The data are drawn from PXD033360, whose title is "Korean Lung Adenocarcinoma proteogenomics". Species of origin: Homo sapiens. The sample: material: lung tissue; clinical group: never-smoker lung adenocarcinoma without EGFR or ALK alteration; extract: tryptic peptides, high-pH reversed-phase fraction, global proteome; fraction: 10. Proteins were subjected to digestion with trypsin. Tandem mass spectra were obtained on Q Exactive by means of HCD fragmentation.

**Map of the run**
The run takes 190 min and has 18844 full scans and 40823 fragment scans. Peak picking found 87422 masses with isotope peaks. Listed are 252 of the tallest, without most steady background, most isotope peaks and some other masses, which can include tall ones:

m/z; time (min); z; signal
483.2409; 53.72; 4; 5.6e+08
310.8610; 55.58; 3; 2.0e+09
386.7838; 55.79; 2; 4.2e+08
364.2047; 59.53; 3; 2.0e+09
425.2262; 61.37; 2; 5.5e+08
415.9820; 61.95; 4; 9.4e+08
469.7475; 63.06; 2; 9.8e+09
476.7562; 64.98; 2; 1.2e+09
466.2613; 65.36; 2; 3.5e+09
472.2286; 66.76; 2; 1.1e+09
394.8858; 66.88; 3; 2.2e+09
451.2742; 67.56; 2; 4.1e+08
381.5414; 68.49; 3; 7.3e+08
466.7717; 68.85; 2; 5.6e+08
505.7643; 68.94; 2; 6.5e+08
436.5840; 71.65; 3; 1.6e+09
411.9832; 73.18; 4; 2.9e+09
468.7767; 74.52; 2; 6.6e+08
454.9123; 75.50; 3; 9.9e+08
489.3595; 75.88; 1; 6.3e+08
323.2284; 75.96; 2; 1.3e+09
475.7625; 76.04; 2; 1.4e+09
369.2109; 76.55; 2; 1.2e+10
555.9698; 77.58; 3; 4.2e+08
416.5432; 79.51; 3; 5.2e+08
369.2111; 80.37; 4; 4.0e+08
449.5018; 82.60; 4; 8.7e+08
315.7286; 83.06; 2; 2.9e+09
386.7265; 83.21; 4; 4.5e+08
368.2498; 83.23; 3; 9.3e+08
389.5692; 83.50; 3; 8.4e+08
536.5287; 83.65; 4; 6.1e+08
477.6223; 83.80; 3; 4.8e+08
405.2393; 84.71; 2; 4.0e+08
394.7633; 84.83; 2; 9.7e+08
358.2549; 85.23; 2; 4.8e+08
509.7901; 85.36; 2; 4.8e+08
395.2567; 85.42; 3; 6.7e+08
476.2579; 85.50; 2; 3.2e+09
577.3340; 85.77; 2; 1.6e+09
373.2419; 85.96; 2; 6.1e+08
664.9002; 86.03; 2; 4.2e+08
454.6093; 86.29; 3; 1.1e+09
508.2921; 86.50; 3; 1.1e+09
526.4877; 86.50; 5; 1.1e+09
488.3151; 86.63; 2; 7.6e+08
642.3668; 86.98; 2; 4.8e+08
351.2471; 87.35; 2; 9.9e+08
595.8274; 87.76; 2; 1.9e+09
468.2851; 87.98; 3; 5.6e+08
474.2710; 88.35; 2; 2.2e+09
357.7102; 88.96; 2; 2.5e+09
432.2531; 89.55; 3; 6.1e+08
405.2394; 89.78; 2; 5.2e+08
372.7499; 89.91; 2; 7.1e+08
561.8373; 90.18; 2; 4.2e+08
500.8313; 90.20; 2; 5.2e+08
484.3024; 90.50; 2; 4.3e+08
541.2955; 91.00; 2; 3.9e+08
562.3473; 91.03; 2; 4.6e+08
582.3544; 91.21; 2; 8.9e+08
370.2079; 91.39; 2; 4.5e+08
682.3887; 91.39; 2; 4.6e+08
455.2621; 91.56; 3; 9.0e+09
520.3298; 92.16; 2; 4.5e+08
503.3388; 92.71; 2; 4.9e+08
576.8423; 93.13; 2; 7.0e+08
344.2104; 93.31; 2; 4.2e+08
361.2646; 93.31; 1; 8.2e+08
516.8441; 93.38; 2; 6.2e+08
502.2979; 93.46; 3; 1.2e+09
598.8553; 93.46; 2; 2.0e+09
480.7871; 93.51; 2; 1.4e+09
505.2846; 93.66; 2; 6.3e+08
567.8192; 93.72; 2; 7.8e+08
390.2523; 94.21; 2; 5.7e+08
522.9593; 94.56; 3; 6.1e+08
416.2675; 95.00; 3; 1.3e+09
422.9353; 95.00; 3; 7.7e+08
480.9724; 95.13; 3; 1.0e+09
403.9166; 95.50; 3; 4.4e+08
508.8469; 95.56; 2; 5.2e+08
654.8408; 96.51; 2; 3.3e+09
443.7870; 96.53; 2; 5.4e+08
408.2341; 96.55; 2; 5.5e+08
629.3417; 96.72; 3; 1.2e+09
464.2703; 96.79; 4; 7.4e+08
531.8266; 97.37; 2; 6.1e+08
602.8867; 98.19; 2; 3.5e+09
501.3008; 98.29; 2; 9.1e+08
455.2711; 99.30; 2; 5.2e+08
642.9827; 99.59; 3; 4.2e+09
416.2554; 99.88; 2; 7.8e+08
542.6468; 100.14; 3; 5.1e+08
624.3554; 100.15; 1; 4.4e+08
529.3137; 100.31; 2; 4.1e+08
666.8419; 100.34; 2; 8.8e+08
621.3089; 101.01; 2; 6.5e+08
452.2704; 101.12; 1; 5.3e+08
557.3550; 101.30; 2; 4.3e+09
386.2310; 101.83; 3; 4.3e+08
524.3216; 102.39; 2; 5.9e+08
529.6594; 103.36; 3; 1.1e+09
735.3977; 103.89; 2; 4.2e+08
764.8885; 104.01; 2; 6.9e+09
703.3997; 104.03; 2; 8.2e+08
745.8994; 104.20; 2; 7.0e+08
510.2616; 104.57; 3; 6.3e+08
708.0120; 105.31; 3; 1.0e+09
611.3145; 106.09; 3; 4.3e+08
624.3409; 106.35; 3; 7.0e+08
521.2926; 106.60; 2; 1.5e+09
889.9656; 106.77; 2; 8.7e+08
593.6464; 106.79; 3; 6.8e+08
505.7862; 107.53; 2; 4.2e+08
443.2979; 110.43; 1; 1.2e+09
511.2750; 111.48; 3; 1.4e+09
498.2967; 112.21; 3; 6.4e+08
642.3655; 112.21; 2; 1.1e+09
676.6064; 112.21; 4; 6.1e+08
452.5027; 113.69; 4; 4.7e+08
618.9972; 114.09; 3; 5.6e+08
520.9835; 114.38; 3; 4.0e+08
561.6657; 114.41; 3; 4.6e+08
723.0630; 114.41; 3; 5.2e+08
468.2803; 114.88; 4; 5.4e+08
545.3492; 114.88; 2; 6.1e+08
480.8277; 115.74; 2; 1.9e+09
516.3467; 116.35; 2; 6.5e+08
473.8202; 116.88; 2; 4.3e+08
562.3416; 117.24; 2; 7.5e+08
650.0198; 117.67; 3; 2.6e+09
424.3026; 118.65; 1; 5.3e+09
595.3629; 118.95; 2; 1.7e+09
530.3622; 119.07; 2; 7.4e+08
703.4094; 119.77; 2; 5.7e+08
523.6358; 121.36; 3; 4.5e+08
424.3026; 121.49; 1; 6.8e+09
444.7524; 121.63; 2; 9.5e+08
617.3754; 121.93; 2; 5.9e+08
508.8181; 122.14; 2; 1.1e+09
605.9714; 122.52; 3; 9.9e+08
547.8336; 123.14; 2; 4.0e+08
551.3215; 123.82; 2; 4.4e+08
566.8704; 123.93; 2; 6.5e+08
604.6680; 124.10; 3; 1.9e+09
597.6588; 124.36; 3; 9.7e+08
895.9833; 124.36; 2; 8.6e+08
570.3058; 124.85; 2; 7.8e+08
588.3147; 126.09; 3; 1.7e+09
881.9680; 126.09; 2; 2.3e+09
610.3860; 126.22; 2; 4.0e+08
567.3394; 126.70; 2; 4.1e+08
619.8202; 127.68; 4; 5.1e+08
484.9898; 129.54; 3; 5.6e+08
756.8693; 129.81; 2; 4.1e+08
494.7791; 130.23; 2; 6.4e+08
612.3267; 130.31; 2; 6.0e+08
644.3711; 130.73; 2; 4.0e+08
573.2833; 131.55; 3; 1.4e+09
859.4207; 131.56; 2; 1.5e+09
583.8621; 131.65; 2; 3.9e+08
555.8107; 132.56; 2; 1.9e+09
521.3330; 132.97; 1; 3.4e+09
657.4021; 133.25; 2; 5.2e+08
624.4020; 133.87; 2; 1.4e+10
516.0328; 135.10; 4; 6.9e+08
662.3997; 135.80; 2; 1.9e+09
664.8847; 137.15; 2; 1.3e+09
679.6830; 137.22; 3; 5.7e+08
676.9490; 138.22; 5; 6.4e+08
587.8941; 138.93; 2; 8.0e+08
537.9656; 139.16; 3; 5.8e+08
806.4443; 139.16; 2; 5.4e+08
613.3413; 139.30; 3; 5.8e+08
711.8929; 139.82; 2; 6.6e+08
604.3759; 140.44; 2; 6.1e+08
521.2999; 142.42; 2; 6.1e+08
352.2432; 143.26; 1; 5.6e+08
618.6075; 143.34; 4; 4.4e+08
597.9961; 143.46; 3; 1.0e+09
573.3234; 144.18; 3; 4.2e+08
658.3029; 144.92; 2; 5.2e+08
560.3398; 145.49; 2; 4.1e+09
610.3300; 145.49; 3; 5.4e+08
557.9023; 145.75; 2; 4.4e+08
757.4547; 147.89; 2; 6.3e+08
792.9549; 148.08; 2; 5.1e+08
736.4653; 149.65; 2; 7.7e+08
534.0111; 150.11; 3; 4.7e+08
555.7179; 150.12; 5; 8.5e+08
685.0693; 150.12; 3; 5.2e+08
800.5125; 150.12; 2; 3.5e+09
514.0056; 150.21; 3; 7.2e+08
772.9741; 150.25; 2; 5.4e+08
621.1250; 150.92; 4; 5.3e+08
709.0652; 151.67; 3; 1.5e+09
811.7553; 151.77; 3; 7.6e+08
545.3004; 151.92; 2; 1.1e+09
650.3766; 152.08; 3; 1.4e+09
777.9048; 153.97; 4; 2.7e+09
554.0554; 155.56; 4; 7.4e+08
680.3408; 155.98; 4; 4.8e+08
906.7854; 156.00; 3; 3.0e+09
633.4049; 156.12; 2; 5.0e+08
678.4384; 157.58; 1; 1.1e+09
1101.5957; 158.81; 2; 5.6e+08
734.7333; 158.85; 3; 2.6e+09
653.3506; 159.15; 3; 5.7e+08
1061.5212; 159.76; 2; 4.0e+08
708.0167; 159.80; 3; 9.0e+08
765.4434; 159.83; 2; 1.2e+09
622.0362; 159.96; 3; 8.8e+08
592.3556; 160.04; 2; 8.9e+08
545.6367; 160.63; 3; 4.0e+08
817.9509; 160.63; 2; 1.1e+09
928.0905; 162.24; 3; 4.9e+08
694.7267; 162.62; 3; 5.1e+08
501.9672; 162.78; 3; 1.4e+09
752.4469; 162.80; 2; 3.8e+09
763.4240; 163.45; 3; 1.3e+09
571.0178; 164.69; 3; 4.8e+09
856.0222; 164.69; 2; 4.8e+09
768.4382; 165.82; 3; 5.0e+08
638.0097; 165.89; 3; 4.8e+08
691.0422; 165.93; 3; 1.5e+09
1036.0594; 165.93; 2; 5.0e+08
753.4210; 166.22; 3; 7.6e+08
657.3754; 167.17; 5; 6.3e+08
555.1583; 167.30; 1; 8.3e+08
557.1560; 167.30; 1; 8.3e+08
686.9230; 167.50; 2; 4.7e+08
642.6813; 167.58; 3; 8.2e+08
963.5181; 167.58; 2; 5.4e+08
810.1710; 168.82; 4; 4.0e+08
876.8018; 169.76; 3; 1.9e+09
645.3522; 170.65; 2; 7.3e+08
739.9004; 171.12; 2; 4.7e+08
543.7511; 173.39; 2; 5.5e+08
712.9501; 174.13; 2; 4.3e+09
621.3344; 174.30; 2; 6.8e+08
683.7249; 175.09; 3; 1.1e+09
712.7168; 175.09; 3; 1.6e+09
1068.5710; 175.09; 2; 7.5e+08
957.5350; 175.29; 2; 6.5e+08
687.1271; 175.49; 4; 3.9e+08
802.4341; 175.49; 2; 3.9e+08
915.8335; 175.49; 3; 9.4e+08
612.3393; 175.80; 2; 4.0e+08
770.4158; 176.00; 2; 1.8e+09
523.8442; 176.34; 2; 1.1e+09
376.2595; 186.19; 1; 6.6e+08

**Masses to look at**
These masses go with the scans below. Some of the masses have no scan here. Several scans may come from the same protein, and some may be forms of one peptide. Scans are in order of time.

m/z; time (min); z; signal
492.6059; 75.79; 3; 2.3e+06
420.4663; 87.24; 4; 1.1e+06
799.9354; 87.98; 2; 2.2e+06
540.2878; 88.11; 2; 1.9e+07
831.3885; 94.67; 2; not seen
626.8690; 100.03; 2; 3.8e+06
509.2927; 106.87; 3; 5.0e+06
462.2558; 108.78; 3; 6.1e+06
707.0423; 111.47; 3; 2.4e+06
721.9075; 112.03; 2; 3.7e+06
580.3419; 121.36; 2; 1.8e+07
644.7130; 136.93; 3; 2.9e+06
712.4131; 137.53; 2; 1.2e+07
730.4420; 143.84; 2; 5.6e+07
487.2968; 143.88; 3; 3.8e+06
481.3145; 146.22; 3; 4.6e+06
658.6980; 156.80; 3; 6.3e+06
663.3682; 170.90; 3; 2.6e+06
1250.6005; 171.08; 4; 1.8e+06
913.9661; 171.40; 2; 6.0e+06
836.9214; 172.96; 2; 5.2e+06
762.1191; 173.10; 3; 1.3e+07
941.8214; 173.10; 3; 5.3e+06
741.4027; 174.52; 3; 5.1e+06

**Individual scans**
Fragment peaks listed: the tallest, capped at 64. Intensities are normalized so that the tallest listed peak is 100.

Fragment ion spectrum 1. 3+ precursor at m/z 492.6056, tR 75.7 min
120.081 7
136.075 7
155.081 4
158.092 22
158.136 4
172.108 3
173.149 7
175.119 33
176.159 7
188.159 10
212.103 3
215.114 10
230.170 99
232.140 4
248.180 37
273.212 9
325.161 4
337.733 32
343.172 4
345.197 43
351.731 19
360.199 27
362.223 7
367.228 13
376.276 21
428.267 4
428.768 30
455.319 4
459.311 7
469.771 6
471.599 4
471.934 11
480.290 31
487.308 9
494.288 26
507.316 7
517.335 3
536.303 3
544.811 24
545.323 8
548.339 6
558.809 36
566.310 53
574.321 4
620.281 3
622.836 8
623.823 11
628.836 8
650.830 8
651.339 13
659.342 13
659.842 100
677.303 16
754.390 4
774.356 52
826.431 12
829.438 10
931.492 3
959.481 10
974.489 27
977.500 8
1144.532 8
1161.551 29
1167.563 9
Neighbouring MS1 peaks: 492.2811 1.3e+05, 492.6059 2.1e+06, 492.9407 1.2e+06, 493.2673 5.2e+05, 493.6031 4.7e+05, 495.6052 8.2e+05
Top candidate: [+229.1629]-DK[+229.1629]PGMEQGR, near certain
Protein: Fer-1-like protein 6 (FER1L6, Q2WGJ9)
Annotation: intact tag at 230.17, y8^2 at 566.31, y7 at 774.36, b1 at 345.20, b6^2 at 558.81, y1 at 175.12, b4^2 at 428.77, y3 at 360.20, b5^2 at 494.29, y1-NH3 at 158.09, b2^2 at 351.73, y6 at 677.30, y2-NH3 at 215.11, b7^2 at 622.84, y3-NH3 at 343.17, y2 at 232.14, y5 at 620.28

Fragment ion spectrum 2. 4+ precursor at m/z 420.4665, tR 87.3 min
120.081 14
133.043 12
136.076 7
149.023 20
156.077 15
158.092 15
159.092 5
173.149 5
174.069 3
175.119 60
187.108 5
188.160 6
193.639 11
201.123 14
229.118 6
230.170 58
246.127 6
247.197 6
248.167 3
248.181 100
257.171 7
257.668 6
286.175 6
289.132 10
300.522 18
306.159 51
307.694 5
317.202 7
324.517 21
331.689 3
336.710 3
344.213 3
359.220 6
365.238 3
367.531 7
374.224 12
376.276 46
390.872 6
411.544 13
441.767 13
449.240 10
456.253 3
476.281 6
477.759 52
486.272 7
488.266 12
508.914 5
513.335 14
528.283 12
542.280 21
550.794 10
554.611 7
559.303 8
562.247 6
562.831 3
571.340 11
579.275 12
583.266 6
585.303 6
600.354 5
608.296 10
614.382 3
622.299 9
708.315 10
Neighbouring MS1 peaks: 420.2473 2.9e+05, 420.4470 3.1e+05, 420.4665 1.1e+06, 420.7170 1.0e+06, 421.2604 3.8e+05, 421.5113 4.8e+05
Top candidate: [+229.1629]-RQWRDEC[+57.0215]LMR, near certain
Protein: Lambda-crystallin homolog (CRYL1, Q9Y2S2)
Annotation: y1 at 175.12, intact tag at 230.17, b5-NH3^2 at 477.76, y2 at 306.16, b6-NH3^2 at 542.28, b5^3 at 324.52, y1-NH3 at 158.09, y4 at 579.28, imm(C(cam)) at 133.04, b1^2 at 193.64, y2-NH3 at 289.13, y5 at 708.32, b6^2 at 550.79, b7-NH3^2 at 622.30, b6^3 at 367.53, b5^2 at 486.27, y4-NH3 at 562.25, b2^2 at 257.67, y8^2 at 583.27, b4^3 at 286.18, imm(W) at 159.09

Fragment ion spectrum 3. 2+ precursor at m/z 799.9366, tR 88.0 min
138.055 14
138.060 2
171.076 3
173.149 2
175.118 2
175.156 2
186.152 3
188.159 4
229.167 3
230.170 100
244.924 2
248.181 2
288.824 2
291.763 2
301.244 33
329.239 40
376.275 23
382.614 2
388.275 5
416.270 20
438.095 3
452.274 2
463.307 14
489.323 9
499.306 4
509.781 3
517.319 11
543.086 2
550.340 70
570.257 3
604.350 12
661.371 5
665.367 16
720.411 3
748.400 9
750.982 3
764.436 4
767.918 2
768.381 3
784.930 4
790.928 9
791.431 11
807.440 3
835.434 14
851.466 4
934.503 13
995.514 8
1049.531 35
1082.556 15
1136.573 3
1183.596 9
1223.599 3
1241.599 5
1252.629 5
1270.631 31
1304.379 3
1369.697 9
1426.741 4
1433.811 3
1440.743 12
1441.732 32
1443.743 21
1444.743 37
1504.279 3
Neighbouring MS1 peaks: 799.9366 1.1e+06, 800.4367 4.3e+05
Top candidate: [+229.1629]-VSTSGSSVDSSK[+229.1629], near certain
Protein: Mediator of RNA polymerase II transcription subunit 1 (MED1, Q15648)
Annotation: intact tag at 230.17, y3 at 550.34, b1 at 329.24, b9 at 1049.53, a1 at 301.24, y11 at 1270.63, y1 at 376.28, b2 at 416.27, y4 at 665.37, y9 at 1082.56, y2 at 463.31, b7 at 835.43, b8 at 934.50, b4 at 604.35, precursor-H2O^2+i at 791.43, b3 at 517.32, a3 at 489.32, b6 at 748.40, y10 at 1183.60, precursor-H2O^2 at 790.93, y8 at 995.51, b5 at 661.37, y11-H2O at 1252.63, a2 at 388.28, y6 at 851.47, y5 at 764.44, b3-H2O at 499.31, b11 at 1223.60, a6 at 720.41, a7 at 807.44

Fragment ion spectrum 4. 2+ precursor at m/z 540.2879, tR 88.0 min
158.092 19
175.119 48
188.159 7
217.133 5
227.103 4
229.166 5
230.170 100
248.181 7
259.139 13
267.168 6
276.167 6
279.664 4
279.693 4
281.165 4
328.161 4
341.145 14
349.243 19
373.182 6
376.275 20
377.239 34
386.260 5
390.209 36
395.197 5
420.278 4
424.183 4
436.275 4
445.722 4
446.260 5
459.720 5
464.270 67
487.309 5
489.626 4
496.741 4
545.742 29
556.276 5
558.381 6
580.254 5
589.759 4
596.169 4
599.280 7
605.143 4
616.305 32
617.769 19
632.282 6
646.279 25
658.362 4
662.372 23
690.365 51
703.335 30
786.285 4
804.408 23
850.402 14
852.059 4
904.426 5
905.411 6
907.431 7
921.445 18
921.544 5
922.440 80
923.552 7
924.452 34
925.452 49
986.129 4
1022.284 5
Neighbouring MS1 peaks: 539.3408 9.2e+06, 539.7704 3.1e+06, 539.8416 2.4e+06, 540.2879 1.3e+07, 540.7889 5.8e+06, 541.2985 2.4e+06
Top candidate: [+229.1629]-FSPENTR, very likely
Protein: Antithrombin-III (SERPINC1, P01008)
Annotation: intact tag at 230.17, b2 at 464.27, b4 at 690.37, y1 at 175.12, y3 at 390.21, b1 at 377.24, y5 at 616.31, y6 at 703.34, a4 at 662.37, b5 at 804.41, a1 at 349.24, y1-NH3 at 158.09, int(PEN) at 341.15, y2-NH3 at 259.14, y5-NH3 at 599.28, y3-NH3 at 373.18, y2 at 276.17, b2-H2O at 446.26, a2 at 436.28

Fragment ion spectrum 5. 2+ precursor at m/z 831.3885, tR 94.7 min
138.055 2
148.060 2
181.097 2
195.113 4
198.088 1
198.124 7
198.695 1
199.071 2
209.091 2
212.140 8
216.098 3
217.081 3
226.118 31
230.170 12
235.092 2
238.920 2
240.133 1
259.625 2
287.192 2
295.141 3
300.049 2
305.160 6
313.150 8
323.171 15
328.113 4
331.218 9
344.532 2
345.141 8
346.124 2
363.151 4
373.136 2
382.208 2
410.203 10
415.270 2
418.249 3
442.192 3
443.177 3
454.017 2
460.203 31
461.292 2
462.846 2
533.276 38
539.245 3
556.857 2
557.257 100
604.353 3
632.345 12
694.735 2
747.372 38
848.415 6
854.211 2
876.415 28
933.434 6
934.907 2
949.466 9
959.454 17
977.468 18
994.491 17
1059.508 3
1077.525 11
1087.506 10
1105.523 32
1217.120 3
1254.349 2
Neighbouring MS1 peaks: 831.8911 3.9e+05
Top candidate: [+229.1629]-TSDVN[+0.9840]ETQPPQSE, near certain
Protein: Myosin-10 (MYH10, P35580)
Annotation: y5 at 557.26, b5 at 747.37, b3 at 533.28, b8 at 1105.52, y4 at 460.20, int(QP) at 226.12, b6 at 876.42, b7 at 977.47, b7-H2O at 959.45, int(QPP) at 323.17, intact tag at 230.17, b4 at 632.35, a8 at 1077.53, b8-H2O at 1087.51, int(PPQS) at 410.20, b1 at 331.22, a7 at 949.47, y3-H2O at 345.14, int(PQS) at 313.15, int(QP-CO) at 198.12, a6 at 848.42, y3 at 363.15, int(PP) at 195.11, y4-NH3 at 443.18, y4-H2O at 442.19, y5-H2O at 539.25, a4 at 604.35, y2-H2O at 217.08, b2 at 418.25, int(PQS-H2O) at 295.14, int(QS) at 216.10, y2 at 235.09, y1 at 148.06, y3-NH3 at 346.12, int(QS-H2O) at 198.09

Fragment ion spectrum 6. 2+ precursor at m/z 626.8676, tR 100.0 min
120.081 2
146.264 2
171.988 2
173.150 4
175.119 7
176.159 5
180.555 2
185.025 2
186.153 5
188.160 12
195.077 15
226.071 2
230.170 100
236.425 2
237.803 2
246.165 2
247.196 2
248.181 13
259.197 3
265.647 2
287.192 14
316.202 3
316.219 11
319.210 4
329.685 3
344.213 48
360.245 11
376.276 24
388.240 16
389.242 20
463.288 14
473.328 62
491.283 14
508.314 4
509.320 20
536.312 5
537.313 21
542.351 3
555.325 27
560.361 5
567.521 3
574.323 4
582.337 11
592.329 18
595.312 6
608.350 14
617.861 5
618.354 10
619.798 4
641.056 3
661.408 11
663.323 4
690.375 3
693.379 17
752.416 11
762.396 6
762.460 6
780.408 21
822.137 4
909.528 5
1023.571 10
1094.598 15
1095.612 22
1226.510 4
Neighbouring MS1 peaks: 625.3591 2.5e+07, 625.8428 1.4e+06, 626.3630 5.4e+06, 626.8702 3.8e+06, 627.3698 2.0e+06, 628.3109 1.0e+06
Top candidate: [+229.1629]-NFTTSPK[+229.1629], near certain
Protein: Ubiquitin carboxyl-terminal hydrolase 4 (USP4, Q13107)
Annotation: intact tag at 230.17, y2 at 473.33, b1 at 344.21, y1 at 376.28, b5 at 780.41, b3 at 592.33, b4 at 693.38, a2 at 463.29, b2 at 491.28, a5 at 752.42, a1 at 316.22, y4 at 661.41, precursor-NH3^2 at 618.35, b5-H2O at 762.40, y5 at 762.46, y3 at 560.36, y6 at 909.53, precursor-H2O^2 at 617.86, b3-H2O at 574.32, y3-H2O at 542.35, imm(F) at 120.08

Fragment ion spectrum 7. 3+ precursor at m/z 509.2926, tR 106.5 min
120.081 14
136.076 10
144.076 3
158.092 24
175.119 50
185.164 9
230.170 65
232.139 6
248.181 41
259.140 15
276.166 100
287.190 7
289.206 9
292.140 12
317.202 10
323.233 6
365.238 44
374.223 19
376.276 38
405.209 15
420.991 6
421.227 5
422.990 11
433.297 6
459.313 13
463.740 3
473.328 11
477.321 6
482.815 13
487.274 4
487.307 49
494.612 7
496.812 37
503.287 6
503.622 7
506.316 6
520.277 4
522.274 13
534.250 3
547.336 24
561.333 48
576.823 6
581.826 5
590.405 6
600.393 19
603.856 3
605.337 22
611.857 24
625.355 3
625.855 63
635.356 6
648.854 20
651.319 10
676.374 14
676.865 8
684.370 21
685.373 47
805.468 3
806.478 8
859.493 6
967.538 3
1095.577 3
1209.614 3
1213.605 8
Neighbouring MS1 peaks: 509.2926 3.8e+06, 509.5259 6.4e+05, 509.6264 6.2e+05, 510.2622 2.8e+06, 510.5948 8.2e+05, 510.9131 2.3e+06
Top candidate: not identified

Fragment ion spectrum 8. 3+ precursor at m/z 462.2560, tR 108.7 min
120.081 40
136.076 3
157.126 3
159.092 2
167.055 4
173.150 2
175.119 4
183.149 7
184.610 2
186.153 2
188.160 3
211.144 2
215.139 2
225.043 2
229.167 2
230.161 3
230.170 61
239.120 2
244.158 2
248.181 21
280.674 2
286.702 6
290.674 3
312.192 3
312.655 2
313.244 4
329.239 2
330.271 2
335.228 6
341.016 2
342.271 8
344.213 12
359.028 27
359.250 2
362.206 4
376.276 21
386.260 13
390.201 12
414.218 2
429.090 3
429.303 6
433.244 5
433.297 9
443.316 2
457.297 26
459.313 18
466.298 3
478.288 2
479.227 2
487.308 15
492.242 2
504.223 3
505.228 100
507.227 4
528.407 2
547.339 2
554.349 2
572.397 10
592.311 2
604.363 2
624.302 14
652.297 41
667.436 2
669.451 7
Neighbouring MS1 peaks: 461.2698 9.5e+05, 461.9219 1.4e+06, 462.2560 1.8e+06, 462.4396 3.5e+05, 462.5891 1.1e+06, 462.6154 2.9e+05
Top candidate: [+229.1629]-C[+57.0215]DISVM[+15.9949]GK[+229.1629] at M+1, very likely
Protein: Fer-1-like protein 6 (FER1L6, Q2WGJ9)
Annotation: b2 at 505.23, intact tag at 230.17, y1 at 376.28, b1 at 390.20, y2 at 433.30, a1 at 362.21, y3^2 at 290.67, y1-NH3 at 359.25

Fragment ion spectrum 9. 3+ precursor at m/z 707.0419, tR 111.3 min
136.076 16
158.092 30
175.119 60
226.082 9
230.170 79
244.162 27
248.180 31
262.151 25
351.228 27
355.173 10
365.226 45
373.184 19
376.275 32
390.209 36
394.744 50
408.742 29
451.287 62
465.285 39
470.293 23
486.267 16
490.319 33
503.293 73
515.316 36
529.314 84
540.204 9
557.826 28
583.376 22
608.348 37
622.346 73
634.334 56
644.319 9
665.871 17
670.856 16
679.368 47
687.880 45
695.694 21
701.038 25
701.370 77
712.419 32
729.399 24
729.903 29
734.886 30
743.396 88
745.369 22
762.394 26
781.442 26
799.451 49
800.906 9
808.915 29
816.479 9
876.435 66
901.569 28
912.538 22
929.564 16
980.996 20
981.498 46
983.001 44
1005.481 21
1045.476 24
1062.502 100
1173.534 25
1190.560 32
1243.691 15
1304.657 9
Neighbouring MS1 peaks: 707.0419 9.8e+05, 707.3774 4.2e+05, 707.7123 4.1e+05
Top candidate: [+229.1629]-TRLESLQGENQMLQSR, near certain
Protein: BICD family-like cargo adapter 2 (BICDL2, A1A5D9)
Annotation: y9 at 1062.50, b11^2 at 743.40, b7^2 at 529.31, intact tag at 230.17, precursor-NH3^3 at 701.37, y4 at 503.29, b9^2 at 622.35, y7 at 876.44, y1 at 175.12, y5 at 634.33, b5-NH3 at 799.45, b10^2 at 679.37, b4^2 at 365.23, b6^2 at 465.29, y3 at 390.21, b4-NH3 at 712.42, y10 at 1190.56, b11-NH3^2 at 734.89, y1-NH3 at 158.09, b12^2 at 808.92, b5^2 at 408.74, b8^2 at 557.83, a6 at 901.57, b2^2 at 244.16, y6 at 762.39, y2 at 262.15, precursor-H2O^3 at 701.04, y10-NH3 at 1173.53, y9-NH3 at 1045.48, b2-NH3 at 470.29, b6-NH3 at 912.54, y6-NH3 at 745.37, b3-NH3 at 583.38, y8 at 1005.48, y3-NH3 at 373.18, y4-NH3 at 486.27, b10-NH3^2 at 670.86, b6 at 929.56, b9 at 1243.69, b5 at 816.48

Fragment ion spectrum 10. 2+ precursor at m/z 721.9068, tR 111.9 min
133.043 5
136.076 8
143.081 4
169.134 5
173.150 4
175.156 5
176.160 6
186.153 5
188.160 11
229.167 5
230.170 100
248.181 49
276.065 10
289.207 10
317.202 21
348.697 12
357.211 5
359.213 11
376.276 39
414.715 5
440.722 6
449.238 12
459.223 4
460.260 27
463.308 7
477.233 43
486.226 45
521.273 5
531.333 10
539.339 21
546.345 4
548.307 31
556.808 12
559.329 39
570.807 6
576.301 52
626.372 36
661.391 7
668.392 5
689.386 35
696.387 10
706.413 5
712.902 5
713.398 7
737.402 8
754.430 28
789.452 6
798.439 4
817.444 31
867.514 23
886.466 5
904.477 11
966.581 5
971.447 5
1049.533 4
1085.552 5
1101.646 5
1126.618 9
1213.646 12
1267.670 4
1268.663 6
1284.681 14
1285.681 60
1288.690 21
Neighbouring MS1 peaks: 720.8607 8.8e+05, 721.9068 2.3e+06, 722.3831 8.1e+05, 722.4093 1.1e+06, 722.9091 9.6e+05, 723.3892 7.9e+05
Top candidate: [+229.1629]-SC[+57.0215]VIQSYK[+229.1629], near certain
Protein: Fer-1-like protein 6 (FER1L6, Q2WGJ9)
Annotation: intact tag at 230.17, b3 at 576.30, b2 at 477.23, y1 at 376.28, y3 at 626.37, b4 at 689.39, a3 at 548.31, b5 at 817.44, y4 at 754.43, y5 at 867.51, y2 at 539.34, b1 at 317.20, a2 at 449.24, b6 at 904.48, a1 at 289.21, y7 at 1126.62, y4-NH3 at 737.40, imm(Y) at 136.08, precursor-NH3^2 at 713.40, a4 at 661.39, a5 at 789.45, y6 at 966.58, imm(C(cam)) at 133.04, b6-H2O at 886.47, precursor-H2O^2 at 712.90, b2-H2O at 459.22, b7-H2O at 1049.53

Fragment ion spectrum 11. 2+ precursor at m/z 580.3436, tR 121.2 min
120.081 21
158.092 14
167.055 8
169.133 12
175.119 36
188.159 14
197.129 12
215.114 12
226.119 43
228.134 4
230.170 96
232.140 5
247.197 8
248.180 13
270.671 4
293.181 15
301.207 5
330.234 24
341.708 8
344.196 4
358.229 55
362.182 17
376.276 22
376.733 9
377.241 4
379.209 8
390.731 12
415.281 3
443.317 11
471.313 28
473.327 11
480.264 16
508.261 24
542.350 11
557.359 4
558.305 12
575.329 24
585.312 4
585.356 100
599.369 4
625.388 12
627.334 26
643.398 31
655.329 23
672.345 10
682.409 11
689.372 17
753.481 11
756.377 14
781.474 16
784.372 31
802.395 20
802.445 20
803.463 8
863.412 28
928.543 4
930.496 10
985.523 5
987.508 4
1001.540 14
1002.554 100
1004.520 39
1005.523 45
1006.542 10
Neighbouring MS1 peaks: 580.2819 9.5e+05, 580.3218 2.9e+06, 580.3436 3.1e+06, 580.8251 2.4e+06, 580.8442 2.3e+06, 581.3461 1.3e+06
Top candidate: [+229.1629]-QLNPVFGR, near certain
Protein: Fer-1-like protein 6 (FER1L6, Q2WGJ9)
Annotation: b3 at 585.36, intact tag at 230.17, b1 at 358.23, y1 at 175.12, b2 at 471.31, y5 at 575.33, a1 at 330.23, imm(F) at 120.08, y3-NH3 at 362.18, y6 at 689.37, b5 at 781.47, y1-NH3 at 158.09, y5-NH3 at 558.31, y2-NH3 at 215.11, b4 at 682.41, a5 at 753.48, a2 at 443.32, y6-NH3 at 672.35, y3 at 379.21, y2 at 232.14, a3 at 557.36, b6 at 928.54, int(PVF) at 344.20

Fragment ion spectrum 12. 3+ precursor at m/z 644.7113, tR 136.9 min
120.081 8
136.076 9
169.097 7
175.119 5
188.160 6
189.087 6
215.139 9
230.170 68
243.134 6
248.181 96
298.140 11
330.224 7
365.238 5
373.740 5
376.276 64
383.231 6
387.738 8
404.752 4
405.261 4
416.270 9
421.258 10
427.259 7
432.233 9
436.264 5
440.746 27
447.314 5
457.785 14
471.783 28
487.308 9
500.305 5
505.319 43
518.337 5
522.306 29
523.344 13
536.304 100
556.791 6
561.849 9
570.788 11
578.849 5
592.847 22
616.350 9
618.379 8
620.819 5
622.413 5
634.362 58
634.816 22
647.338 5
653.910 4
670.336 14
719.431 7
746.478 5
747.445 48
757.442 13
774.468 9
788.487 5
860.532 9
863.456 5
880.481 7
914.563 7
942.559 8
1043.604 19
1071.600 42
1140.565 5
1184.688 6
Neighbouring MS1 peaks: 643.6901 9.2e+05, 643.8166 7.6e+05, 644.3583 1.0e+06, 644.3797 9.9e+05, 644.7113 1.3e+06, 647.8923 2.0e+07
Top candidate: [+229.1629]-RTSLSPAEILEEK[+229.1629] at M+1, near certain
Protein: BICD family-like cargo adapter 2 (BICDL2, A1A5D9)
Annotation: b8^2 at 536.30, intact tag at 230.17, y1 at 376.28, y3 at 634.36, y4 at 747.45, y2 at 505.32, b8 at 1071.60, b7^2 at 471.78, b9^2 at 592.85, a8 at 1043.60, b5-NH3 at 757.44, int(PAE) at 298.14, b5 at 774.47, y5 at 860.53, y3-H2O at 616.35, int(EI-CO) at 215.14, y2-H2O at 487.31, b5^2 at 387.74, b7 at 942.56, b6-H2O^2 at 427.26, a7 at 914.56, int(PA) at 169.10, int(EI) at 243.13, int(TS) at 189.09, b9 at 1184.69, a5 at 746.48, b6^2 at 436.26

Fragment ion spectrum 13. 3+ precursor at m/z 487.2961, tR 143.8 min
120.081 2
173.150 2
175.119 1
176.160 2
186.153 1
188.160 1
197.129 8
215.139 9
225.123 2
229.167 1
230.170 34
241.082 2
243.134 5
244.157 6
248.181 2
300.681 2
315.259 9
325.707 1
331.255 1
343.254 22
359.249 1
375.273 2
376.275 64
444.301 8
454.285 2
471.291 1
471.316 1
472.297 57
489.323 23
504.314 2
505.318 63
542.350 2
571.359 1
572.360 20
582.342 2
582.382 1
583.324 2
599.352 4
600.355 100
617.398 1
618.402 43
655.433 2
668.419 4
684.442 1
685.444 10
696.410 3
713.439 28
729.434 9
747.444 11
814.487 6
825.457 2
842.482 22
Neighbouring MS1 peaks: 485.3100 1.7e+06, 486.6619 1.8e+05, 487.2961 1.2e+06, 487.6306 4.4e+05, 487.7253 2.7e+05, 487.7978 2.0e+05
Top candidate: [+229.1629]-LEQLELEK[+229.1629], near certain
Protein: Protein FAM107B (FAM107B, Q9H098)
Annotation: b3 at 600.36, y1 at 376.28, y2 at 505.32, b2 at 472.30, y3 at 618.40, intact tag at 230.17, b4 at 713.44, b1 at 343.25, b5 at 842.48, a3 at 572.36, y4 at 747.44, a4 at 685.44, int(LE-CO) at 215.14, a1 at 315.26, y4-H2O at 729.43, a2 at 444.30, a5 at 814.49, y2-H2O^2 at 244.16, int(LE) at 243.13, b4-NH3 at 696.41, b5-NH3 at 825.46, b3-NH3 at 583.32, b2-H2O at 454.29, b3-H2O at 582.34, int(LE-H2O) at 225.12, y1-NH3 at 359.25

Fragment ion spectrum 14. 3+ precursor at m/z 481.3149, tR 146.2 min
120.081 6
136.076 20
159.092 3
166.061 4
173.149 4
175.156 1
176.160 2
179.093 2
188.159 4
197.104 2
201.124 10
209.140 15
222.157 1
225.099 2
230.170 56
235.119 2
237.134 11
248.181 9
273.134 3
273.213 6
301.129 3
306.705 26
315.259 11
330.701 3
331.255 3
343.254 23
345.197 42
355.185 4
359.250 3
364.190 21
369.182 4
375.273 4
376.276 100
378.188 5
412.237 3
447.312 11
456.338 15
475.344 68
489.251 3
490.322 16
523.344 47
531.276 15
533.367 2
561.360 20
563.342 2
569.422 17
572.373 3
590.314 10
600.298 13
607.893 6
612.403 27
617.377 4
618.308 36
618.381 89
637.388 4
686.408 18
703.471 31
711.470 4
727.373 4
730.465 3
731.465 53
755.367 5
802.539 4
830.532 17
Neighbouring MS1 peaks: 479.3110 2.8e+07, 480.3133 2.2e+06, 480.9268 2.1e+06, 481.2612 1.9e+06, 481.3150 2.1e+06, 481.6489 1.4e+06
Top candidate: [+229.1629]-LFAGLVHVK[+229.1629], near certain
Protein: Lambda-crystallin homolog (CRYL1, Q9Y2S2)
Annotation: y1 at 376.28, b4 at 618.38, y2 at 475.34, intact tag at 230.17, b5 at 731.47, a5 at 703.47, y3 at 612.40, y3^2 at 306.71, b1 at 343.25, b3 at 561.36, b6 at 830.53, b2 at 490.32, int(VH-CO) at 209.14, int(VH) at 237.13, a1 at 315.26, imm(F) at 120.08, a6 at 802.54, y4 at 711.47, y1-NH3 at 359.25, a3 at 533.37

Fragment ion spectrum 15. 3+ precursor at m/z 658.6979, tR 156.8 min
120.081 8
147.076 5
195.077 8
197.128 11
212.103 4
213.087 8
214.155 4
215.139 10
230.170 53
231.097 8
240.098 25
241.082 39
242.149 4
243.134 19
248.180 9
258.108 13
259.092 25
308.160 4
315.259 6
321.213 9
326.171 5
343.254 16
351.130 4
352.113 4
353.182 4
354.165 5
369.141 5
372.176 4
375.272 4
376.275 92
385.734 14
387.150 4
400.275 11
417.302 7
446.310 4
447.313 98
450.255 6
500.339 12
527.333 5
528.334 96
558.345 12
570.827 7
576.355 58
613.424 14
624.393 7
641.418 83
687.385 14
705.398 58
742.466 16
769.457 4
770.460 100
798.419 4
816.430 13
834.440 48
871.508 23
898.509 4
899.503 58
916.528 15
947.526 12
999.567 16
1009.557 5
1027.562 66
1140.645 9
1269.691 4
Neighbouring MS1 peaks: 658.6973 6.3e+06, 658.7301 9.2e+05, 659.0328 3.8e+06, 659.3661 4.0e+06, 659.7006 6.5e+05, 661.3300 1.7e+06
Top candidate: [+229.1629]-IGQLEEQLEQ[+0.9840]EAK[+229.1629], near certain
Protein: Myosin-10 (MYH10, P35580)
Annotation: b5 at 770.46, y2 at 447.31, b3 at 528.33, y1 at 376.28, b4 at 641.42, b7 at 1027.56, y4 at 705.40, b6 at 899.50, y3 at 576.36, intact tag at 230.17, y5 at 834.44, int(EE-H2O) at 241.08, int(EE) at 259.09, int(EQ-H2O) at 240.10, a6 at 871.51, int(LE) at 243.13, a7 at 999.57, b1 at 343.25, a5 at 742.47, a4 at 613.42, y4-H2O at 687.39, int(EQ) at 258.11, y6 at 947.53, y3-H2O at 558.35, a3 at 500.34, b2 at 400.28, int(LE-CO) at 215.14, b8 at 1140.65, int(EE-CO) at 231.10, b4-NH3 at 624.39, a1 at 315.26, int(LEE-H2O) at 354.17, b7-H2O at 1009.56, int(EEQ-H2O) at 369.14, int(EEQ) at 387.15, int(LEE) at 372.18, int(QL-CO) at 214.16, int(QL) at 242.15, b9 at 1269.69

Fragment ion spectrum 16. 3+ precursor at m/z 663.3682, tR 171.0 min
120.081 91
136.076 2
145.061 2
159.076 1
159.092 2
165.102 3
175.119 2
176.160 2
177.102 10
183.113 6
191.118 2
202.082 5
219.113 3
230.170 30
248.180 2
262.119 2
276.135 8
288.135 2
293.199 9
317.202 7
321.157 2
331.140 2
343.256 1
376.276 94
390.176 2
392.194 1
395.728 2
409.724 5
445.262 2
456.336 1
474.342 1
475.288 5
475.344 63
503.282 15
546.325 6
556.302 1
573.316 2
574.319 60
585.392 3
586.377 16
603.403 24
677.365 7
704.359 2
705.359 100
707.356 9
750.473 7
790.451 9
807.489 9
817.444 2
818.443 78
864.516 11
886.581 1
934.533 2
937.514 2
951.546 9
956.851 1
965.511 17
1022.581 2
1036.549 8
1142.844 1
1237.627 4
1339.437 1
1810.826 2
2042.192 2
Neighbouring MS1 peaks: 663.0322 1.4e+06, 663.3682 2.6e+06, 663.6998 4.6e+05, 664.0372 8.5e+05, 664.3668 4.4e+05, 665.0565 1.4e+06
Top candidate: [+229.1629]-SWAMLFASGGFQVK[+229.1629] at M+1, near certain
Protein: Lambda-crystallin homolog (CRYL1, Q9Y2S2)
Annotation: b4 at 705.36, y1 at 376.28, imm(F) at 120.08, b5 at 818.44, y2 at 475.34, b3 at 574.32, intact tag at 230.17, y3 at 603.40, b6 at 965.51, y3-NH3 at 586.38, b2 at 503.28, y6 at 864.52, a5 at 790.45, y5 at 807.49, y7 at 951.55, b7 at 1036.55, int(FQ) at 276.14, b1 at 317.20, a4 at 677.37, y4 at 750.47, a3 at 546.33, int(SGG) at 202.08, a2 at 475.29, b10 at 1237.63, int(FA) at 219.11, y3-H2O at 585.39, int(FA-CO) at 191.12, a6 at 937.51, int(SG) at 145.06, int(GGF) at 262.12, int(GGFQ) at 390.18, y8 at 1022.58, imm(W) at 159.09, int(AS) at 159.08

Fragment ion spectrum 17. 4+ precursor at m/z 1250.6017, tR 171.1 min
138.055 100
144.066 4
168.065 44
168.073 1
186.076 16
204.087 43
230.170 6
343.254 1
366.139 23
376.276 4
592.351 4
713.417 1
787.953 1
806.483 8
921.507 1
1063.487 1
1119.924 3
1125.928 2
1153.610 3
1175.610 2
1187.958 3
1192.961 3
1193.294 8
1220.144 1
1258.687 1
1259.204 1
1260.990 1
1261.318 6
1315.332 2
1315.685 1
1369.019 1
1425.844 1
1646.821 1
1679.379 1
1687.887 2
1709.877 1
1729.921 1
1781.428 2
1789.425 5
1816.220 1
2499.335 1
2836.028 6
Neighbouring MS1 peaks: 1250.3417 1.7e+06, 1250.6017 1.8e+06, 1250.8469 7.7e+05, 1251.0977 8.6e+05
Top candidate: [+229.1629]-LGAC[+57.0215]N[+1622.5816]DTLQQLMEVFK[+229.1629]FDTISEK[+229.1629] at M+2, very likely
Protein: Antithrombin-III (SERPINC1, P01008)
Annotation: oxonium HexNAc fragment at 138.06, oxonium HexNAc-2H2O at 168.07, oxonium HexNAc at 204.09, oxonium HexHexNAc at 366.14, oxonium HexNAc-H2O at 186.08, y5 at 806.48, Y1^3 at 1193.29, intact tag at 230.17, Y2^3+i at 1261.32, Y1^2 at 1789.43, y3 at 592.35, y1 at 376.28, oxonium HexNAc fragment at 144.07, Y0^2 at 1687.89, y6 at 921.51, b1 at 343.25, y8^2 at 713.42, Y4^3 at 1369.02, Y2^3 at 1260.99, y8 at 1425.84

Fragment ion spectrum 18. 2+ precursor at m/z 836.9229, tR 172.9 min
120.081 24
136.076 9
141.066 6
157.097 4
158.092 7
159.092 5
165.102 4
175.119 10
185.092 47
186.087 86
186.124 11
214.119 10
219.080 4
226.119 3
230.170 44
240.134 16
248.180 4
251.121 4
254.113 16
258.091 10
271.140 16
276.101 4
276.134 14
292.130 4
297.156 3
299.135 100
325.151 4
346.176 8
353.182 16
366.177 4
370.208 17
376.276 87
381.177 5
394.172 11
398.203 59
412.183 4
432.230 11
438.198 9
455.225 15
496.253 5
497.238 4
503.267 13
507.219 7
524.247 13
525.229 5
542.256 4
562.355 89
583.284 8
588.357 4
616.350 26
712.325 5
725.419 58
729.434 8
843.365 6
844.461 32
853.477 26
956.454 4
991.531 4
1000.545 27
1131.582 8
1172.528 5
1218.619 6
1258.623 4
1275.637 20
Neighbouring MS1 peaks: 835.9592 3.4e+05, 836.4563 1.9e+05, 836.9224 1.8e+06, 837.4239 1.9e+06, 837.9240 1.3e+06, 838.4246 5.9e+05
Top candidate: [+42.0106]-AANVGSMFQYWK[+229.1629], near certain
Protein: Protein CASP (CUX1, Q13948) (or a close relative)
Annotation: b3 at 299.14, y2 at 562.36, y1 at 376.28, int(AN) at 186.09, b4 at 398.20, y3 at 725.42, b2 at 185.09, intact tag at 230.17, y5 at 1000.55, y4 at 853.48, imm(F) at 120.08, y8 at 1275.64, a4 at 370.21, a3 at 271.14, b5 at 455.23, int(FQ) at 276.13, b6-H2O at 524.25, int(NV-CO) at 186.12, int(NV) at 214.12, int(GSM-H2O) at 258.09, b5-NH3 at 438.20, imm(Y) at 136.08, y6 at 1131.58, int(AN-CO) at 158.09, y7 at 1218.62, b6-NH3 at 525.23, imm(W) at 159.09, b4-NH3 at 381.18, int(GSM) at 276.10, int(SM) at 219.08, y8-NH3 at 1258.62, int(QY) at 292.13, b6 at 542.26, a2 at 157.10

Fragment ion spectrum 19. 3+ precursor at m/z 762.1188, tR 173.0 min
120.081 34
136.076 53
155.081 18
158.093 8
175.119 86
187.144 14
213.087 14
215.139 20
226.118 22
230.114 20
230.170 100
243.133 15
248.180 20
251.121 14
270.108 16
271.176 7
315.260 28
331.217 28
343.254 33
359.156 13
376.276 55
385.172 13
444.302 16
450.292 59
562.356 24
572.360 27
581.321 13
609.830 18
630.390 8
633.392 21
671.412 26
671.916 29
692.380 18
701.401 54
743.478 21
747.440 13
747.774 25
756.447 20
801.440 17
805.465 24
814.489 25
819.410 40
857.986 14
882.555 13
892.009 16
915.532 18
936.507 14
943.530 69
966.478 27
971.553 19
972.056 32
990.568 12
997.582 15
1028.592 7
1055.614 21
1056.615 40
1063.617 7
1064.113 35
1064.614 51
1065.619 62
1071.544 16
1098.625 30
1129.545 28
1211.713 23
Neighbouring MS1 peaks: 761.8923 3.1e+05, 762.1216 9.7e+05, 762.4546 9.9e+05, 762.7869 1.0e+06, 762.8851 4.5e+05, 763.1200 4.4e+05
Top candidate: [+229.1629]-LTQELEILTDRLQLTLR, near certain
Protein: Guanylate cyclase soluble subunit beta-1 (GUCY1B1, Q02153)
Annotation: intact tag at 230.17, y1 at 175.12, b6 at 943.53, y7^2 at 450.29, b4 at 701.40, b7 at 1056.62, b1 at 343.25, y16^2+i at 972.06, y9-NH3 at 1098.63, y11^2+i at 671.92, a1 at 315.26, b3 at 572.36, y11^2 at 671.41, b5 at 814.49, y10-NH3 at 1211.71, b16^2 at 1055.61, y6 at 743.48, precursor-NH3^3 at 756.45, y16^2 at 971.55, a6 at 915.53, b2 at 444.30, b13^2 at 892.01, y8-NH3 at 997.58, y7-NH3 at 882.56, int(TQE) at 359.16, b15-NH3^2 at 990.57, y1-NH3 at 158.09, y5 at 630.39, y2-NH3 at 271.18

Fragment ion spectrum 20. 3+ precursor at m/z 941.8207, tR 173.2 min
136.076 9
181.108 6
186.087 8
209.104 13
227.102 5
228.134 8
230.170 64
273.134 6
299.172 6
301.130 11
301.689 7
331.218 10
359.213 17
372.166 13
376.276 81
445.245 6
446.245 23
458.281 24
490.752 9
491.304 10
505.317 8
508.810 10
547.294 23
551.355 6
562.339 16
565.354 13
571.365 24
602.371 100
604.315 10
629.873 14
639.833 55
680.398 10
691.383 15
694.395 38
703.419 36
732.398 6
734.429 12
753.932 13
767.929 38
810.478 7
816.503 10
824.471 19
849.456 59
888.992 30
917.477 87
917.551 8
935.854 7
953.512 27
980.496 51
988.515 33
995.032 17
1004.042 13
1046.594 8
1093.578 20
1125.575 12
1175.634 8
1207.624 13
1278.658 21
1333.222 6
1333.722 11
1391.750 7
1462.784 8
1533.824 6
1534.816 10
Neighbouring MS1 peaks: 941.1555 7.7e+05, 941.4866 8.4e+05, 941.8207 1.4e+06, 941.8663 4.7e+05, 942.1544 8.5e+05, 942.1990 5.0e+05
Top candidate: unassigned

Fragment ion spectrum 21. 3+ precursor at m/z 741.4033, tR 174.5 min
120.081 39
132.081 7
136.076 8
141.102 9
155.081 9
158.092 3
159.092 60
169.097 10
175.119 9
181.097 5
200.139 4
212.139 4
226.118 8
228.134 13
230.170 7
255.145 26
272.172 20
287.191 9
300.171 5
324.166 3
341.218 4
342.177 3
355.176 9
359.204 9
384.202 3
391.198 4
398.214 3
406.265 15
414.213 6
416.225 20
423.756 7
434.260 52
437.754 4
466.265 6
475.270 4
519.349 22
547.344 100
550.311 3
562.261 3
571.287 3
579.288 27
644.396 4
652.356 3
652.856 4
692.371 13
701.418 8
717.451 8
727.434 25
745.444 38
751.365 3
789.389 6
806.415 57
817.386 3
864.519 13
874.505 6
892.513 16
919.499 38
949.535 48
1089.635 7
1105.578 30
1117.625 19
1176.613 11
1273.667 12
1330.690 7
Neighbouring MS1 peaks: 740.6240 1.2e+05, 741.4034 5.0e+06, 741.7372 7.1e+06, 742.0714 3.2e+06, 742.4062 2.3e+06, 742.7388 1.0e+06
Top candidate: [+229.1629]-GFLPTFGPAWINLYGSPR, near certain
Protein: Fer-1-like protein 6 (FER1L6, Q2WGJ9)
Annotation: b3 at 547.34, imm(W) at 159.09, y7 at 806.42, b2 at 434.26, b7 at 949.54, imm(F) at 120.08, y8 at 919.50, b5 at 745.44, y9 at 1105.58, y5 at 579.29, y2-NH3 at 255.15, b5-H2O at 727.43, a3 at 519.35, y4 at 416.23, y2 at 272.17, b9 at 1117.63, b6 at 892.51, a2 at 406.27, int(IN) at 228.13, y6 at 692.37, a6 at 864.52, y11 at 1273.67, y10 at 1176.61, int(PA) at 169.10, y3 at 359.20, int(GP) at 155.08, b1 at 287.19, int(PAW) at 355.18, y1 at 175.12, int(PA-CO) at 141.10, a5 at 717.45, imm(Y) at 136.08, int(GPA) at 226.12, intact tag at 230.17, y12 at 1330.69, a9 at 1089.64, b6-H2O at 874.51, y7-NH3 at 789.39, int(WIN) at 414.21, int(WI) at 300.17, int(IN-CO) at 200.14, b4 at 644.40, int(NLY) at 391.20, int(INL) at 341.22, y3-NH3 at 342.18, y4-H2O at 398.21, int(PTFGPA) at 571.29, y5-NH3 at 562.26, y1-NH3 at 158.09

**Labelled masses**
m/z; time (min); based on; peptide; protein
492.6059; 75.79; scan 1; [+229.1629]-DK[+229.1629]PGMEQGR; FER1L6
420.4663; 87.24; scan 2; [+229.1629]-RQWRDEC[+57.0215]LMR; CRYL1
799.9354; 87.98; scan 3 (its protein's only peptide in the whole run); [+229.1629]-VSTSGSSVDSSK[+229.1629]; MED1 (rests on one peptide)
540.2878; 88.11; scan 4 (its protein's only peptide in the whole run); [+229.1629]-FSPENTR; SERPINC1 (rests on one peptide)
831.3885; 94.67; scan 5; [+229.1629]-TSDVN[+0.9840]ETQPPQSE; MYH10
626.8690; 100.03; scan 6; [+229.1629]-NFTTSPK[+229.1629]; USP4
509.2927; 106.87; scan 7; no label; -
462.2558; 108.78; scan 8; [+229.1629]-C[+57.0215]DISVM[+15.9949]GK[+229.1629] at M+1; FER1L6
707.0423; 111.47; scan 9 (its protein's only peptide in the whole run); [+229.1629]-TRLESLQGENQMLQSR; BICDL2 (rests on one peptide)
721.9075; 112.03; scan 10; [+229.1629]-SC[+57.0215]VIQSYK[+229.1629]; FER1L6
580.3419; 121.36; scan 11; [+229.1629]-QLNPVFGR; FER1L6
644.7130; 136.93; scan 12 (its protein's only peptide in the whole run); [+229.1629]-RTSLSPAEILEEK[+229.1629] at M+1; BICDL2 (rests on one peptide)
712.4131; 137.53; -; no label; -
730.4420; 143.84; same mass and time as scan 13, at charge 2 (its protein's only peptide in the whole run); [+229.1629]-LEQLELEK[+229.1629]; FAM107B (rests on one peptide)
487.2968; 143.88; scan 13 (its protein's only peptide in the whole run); [+229.1629]-LEQLELEK[+229.1629]; FAM107B (rests on one peptide)
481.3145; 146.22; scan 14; [+229.1629]-LFAGLVHVK[+229.1629]; CRYL1
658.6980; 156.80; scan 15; [+229.1629]-IGQLEEQLEQ[+0.9840]EAK[+229.1629]; MYH10
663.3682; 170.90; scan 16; [+229.1629]-SWAMLFASGGFQVK[+229.1629] at M+1; CRYL1
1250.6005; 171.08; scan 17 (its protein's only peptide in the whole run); [+229.1629]-LGAC[+57.0215]N[+1622.5816]DTLQQLMEVFK[+229.1629]FDTISEK[+229.1629] at M+2; SERPINC1 (rests on one peptide)
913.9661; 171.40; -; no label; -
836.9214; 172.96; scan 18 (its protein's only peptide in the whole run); [+42.0106]-AANVGSMFQYWK[+229.1629]; CUX1 (or a close relative) (rests on one peptide)
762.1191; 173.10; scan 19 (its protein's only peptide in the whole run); [+229.1629]-LTQELEILTDRLQLTLR; GUCY1B1 (rests on one peptide)
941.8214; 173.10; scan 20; no label; -
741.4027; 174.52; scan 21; [+229.1629]-GFLPTFGPAWINLYGSPR; FER1L6

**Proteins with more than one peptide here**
- Scans 1, 8, 10, 11 and 21: 5 peptides of Fer-1-like protein 6 (FER1L6, Q2WGJ9). These scans cover residues 202-209, 355-372, 1028-1035, 1400-1407 and 1559-1567 of its 1857 residues.
- Scans 2, 14 and 16: 3 peptides of Lambda-crystallin homolog (CRYL1, Q9Y2S2). These scans cover residues 20-33, 131-139 and 299-308 of its 319 residues.
- Scans 4 and 17: 2 peptides of Antithrombin-III (SERPINC1, P01008). These scans cover residues 124-146 and 261-267 of its 464 residues.
- Scans 5 and 15: 2 peptides of Myosin-10 (MYH10, P35580). These scans cover residues 1823-1835 and 1964-1976 of its 1976 residues.
- Scans 9 and 12: 2 peptides of BICD family-like cargo adapter 2 (BICDL2, A1A5D9). These scans cover residues 197-212 and 347-359 of its 508 residues.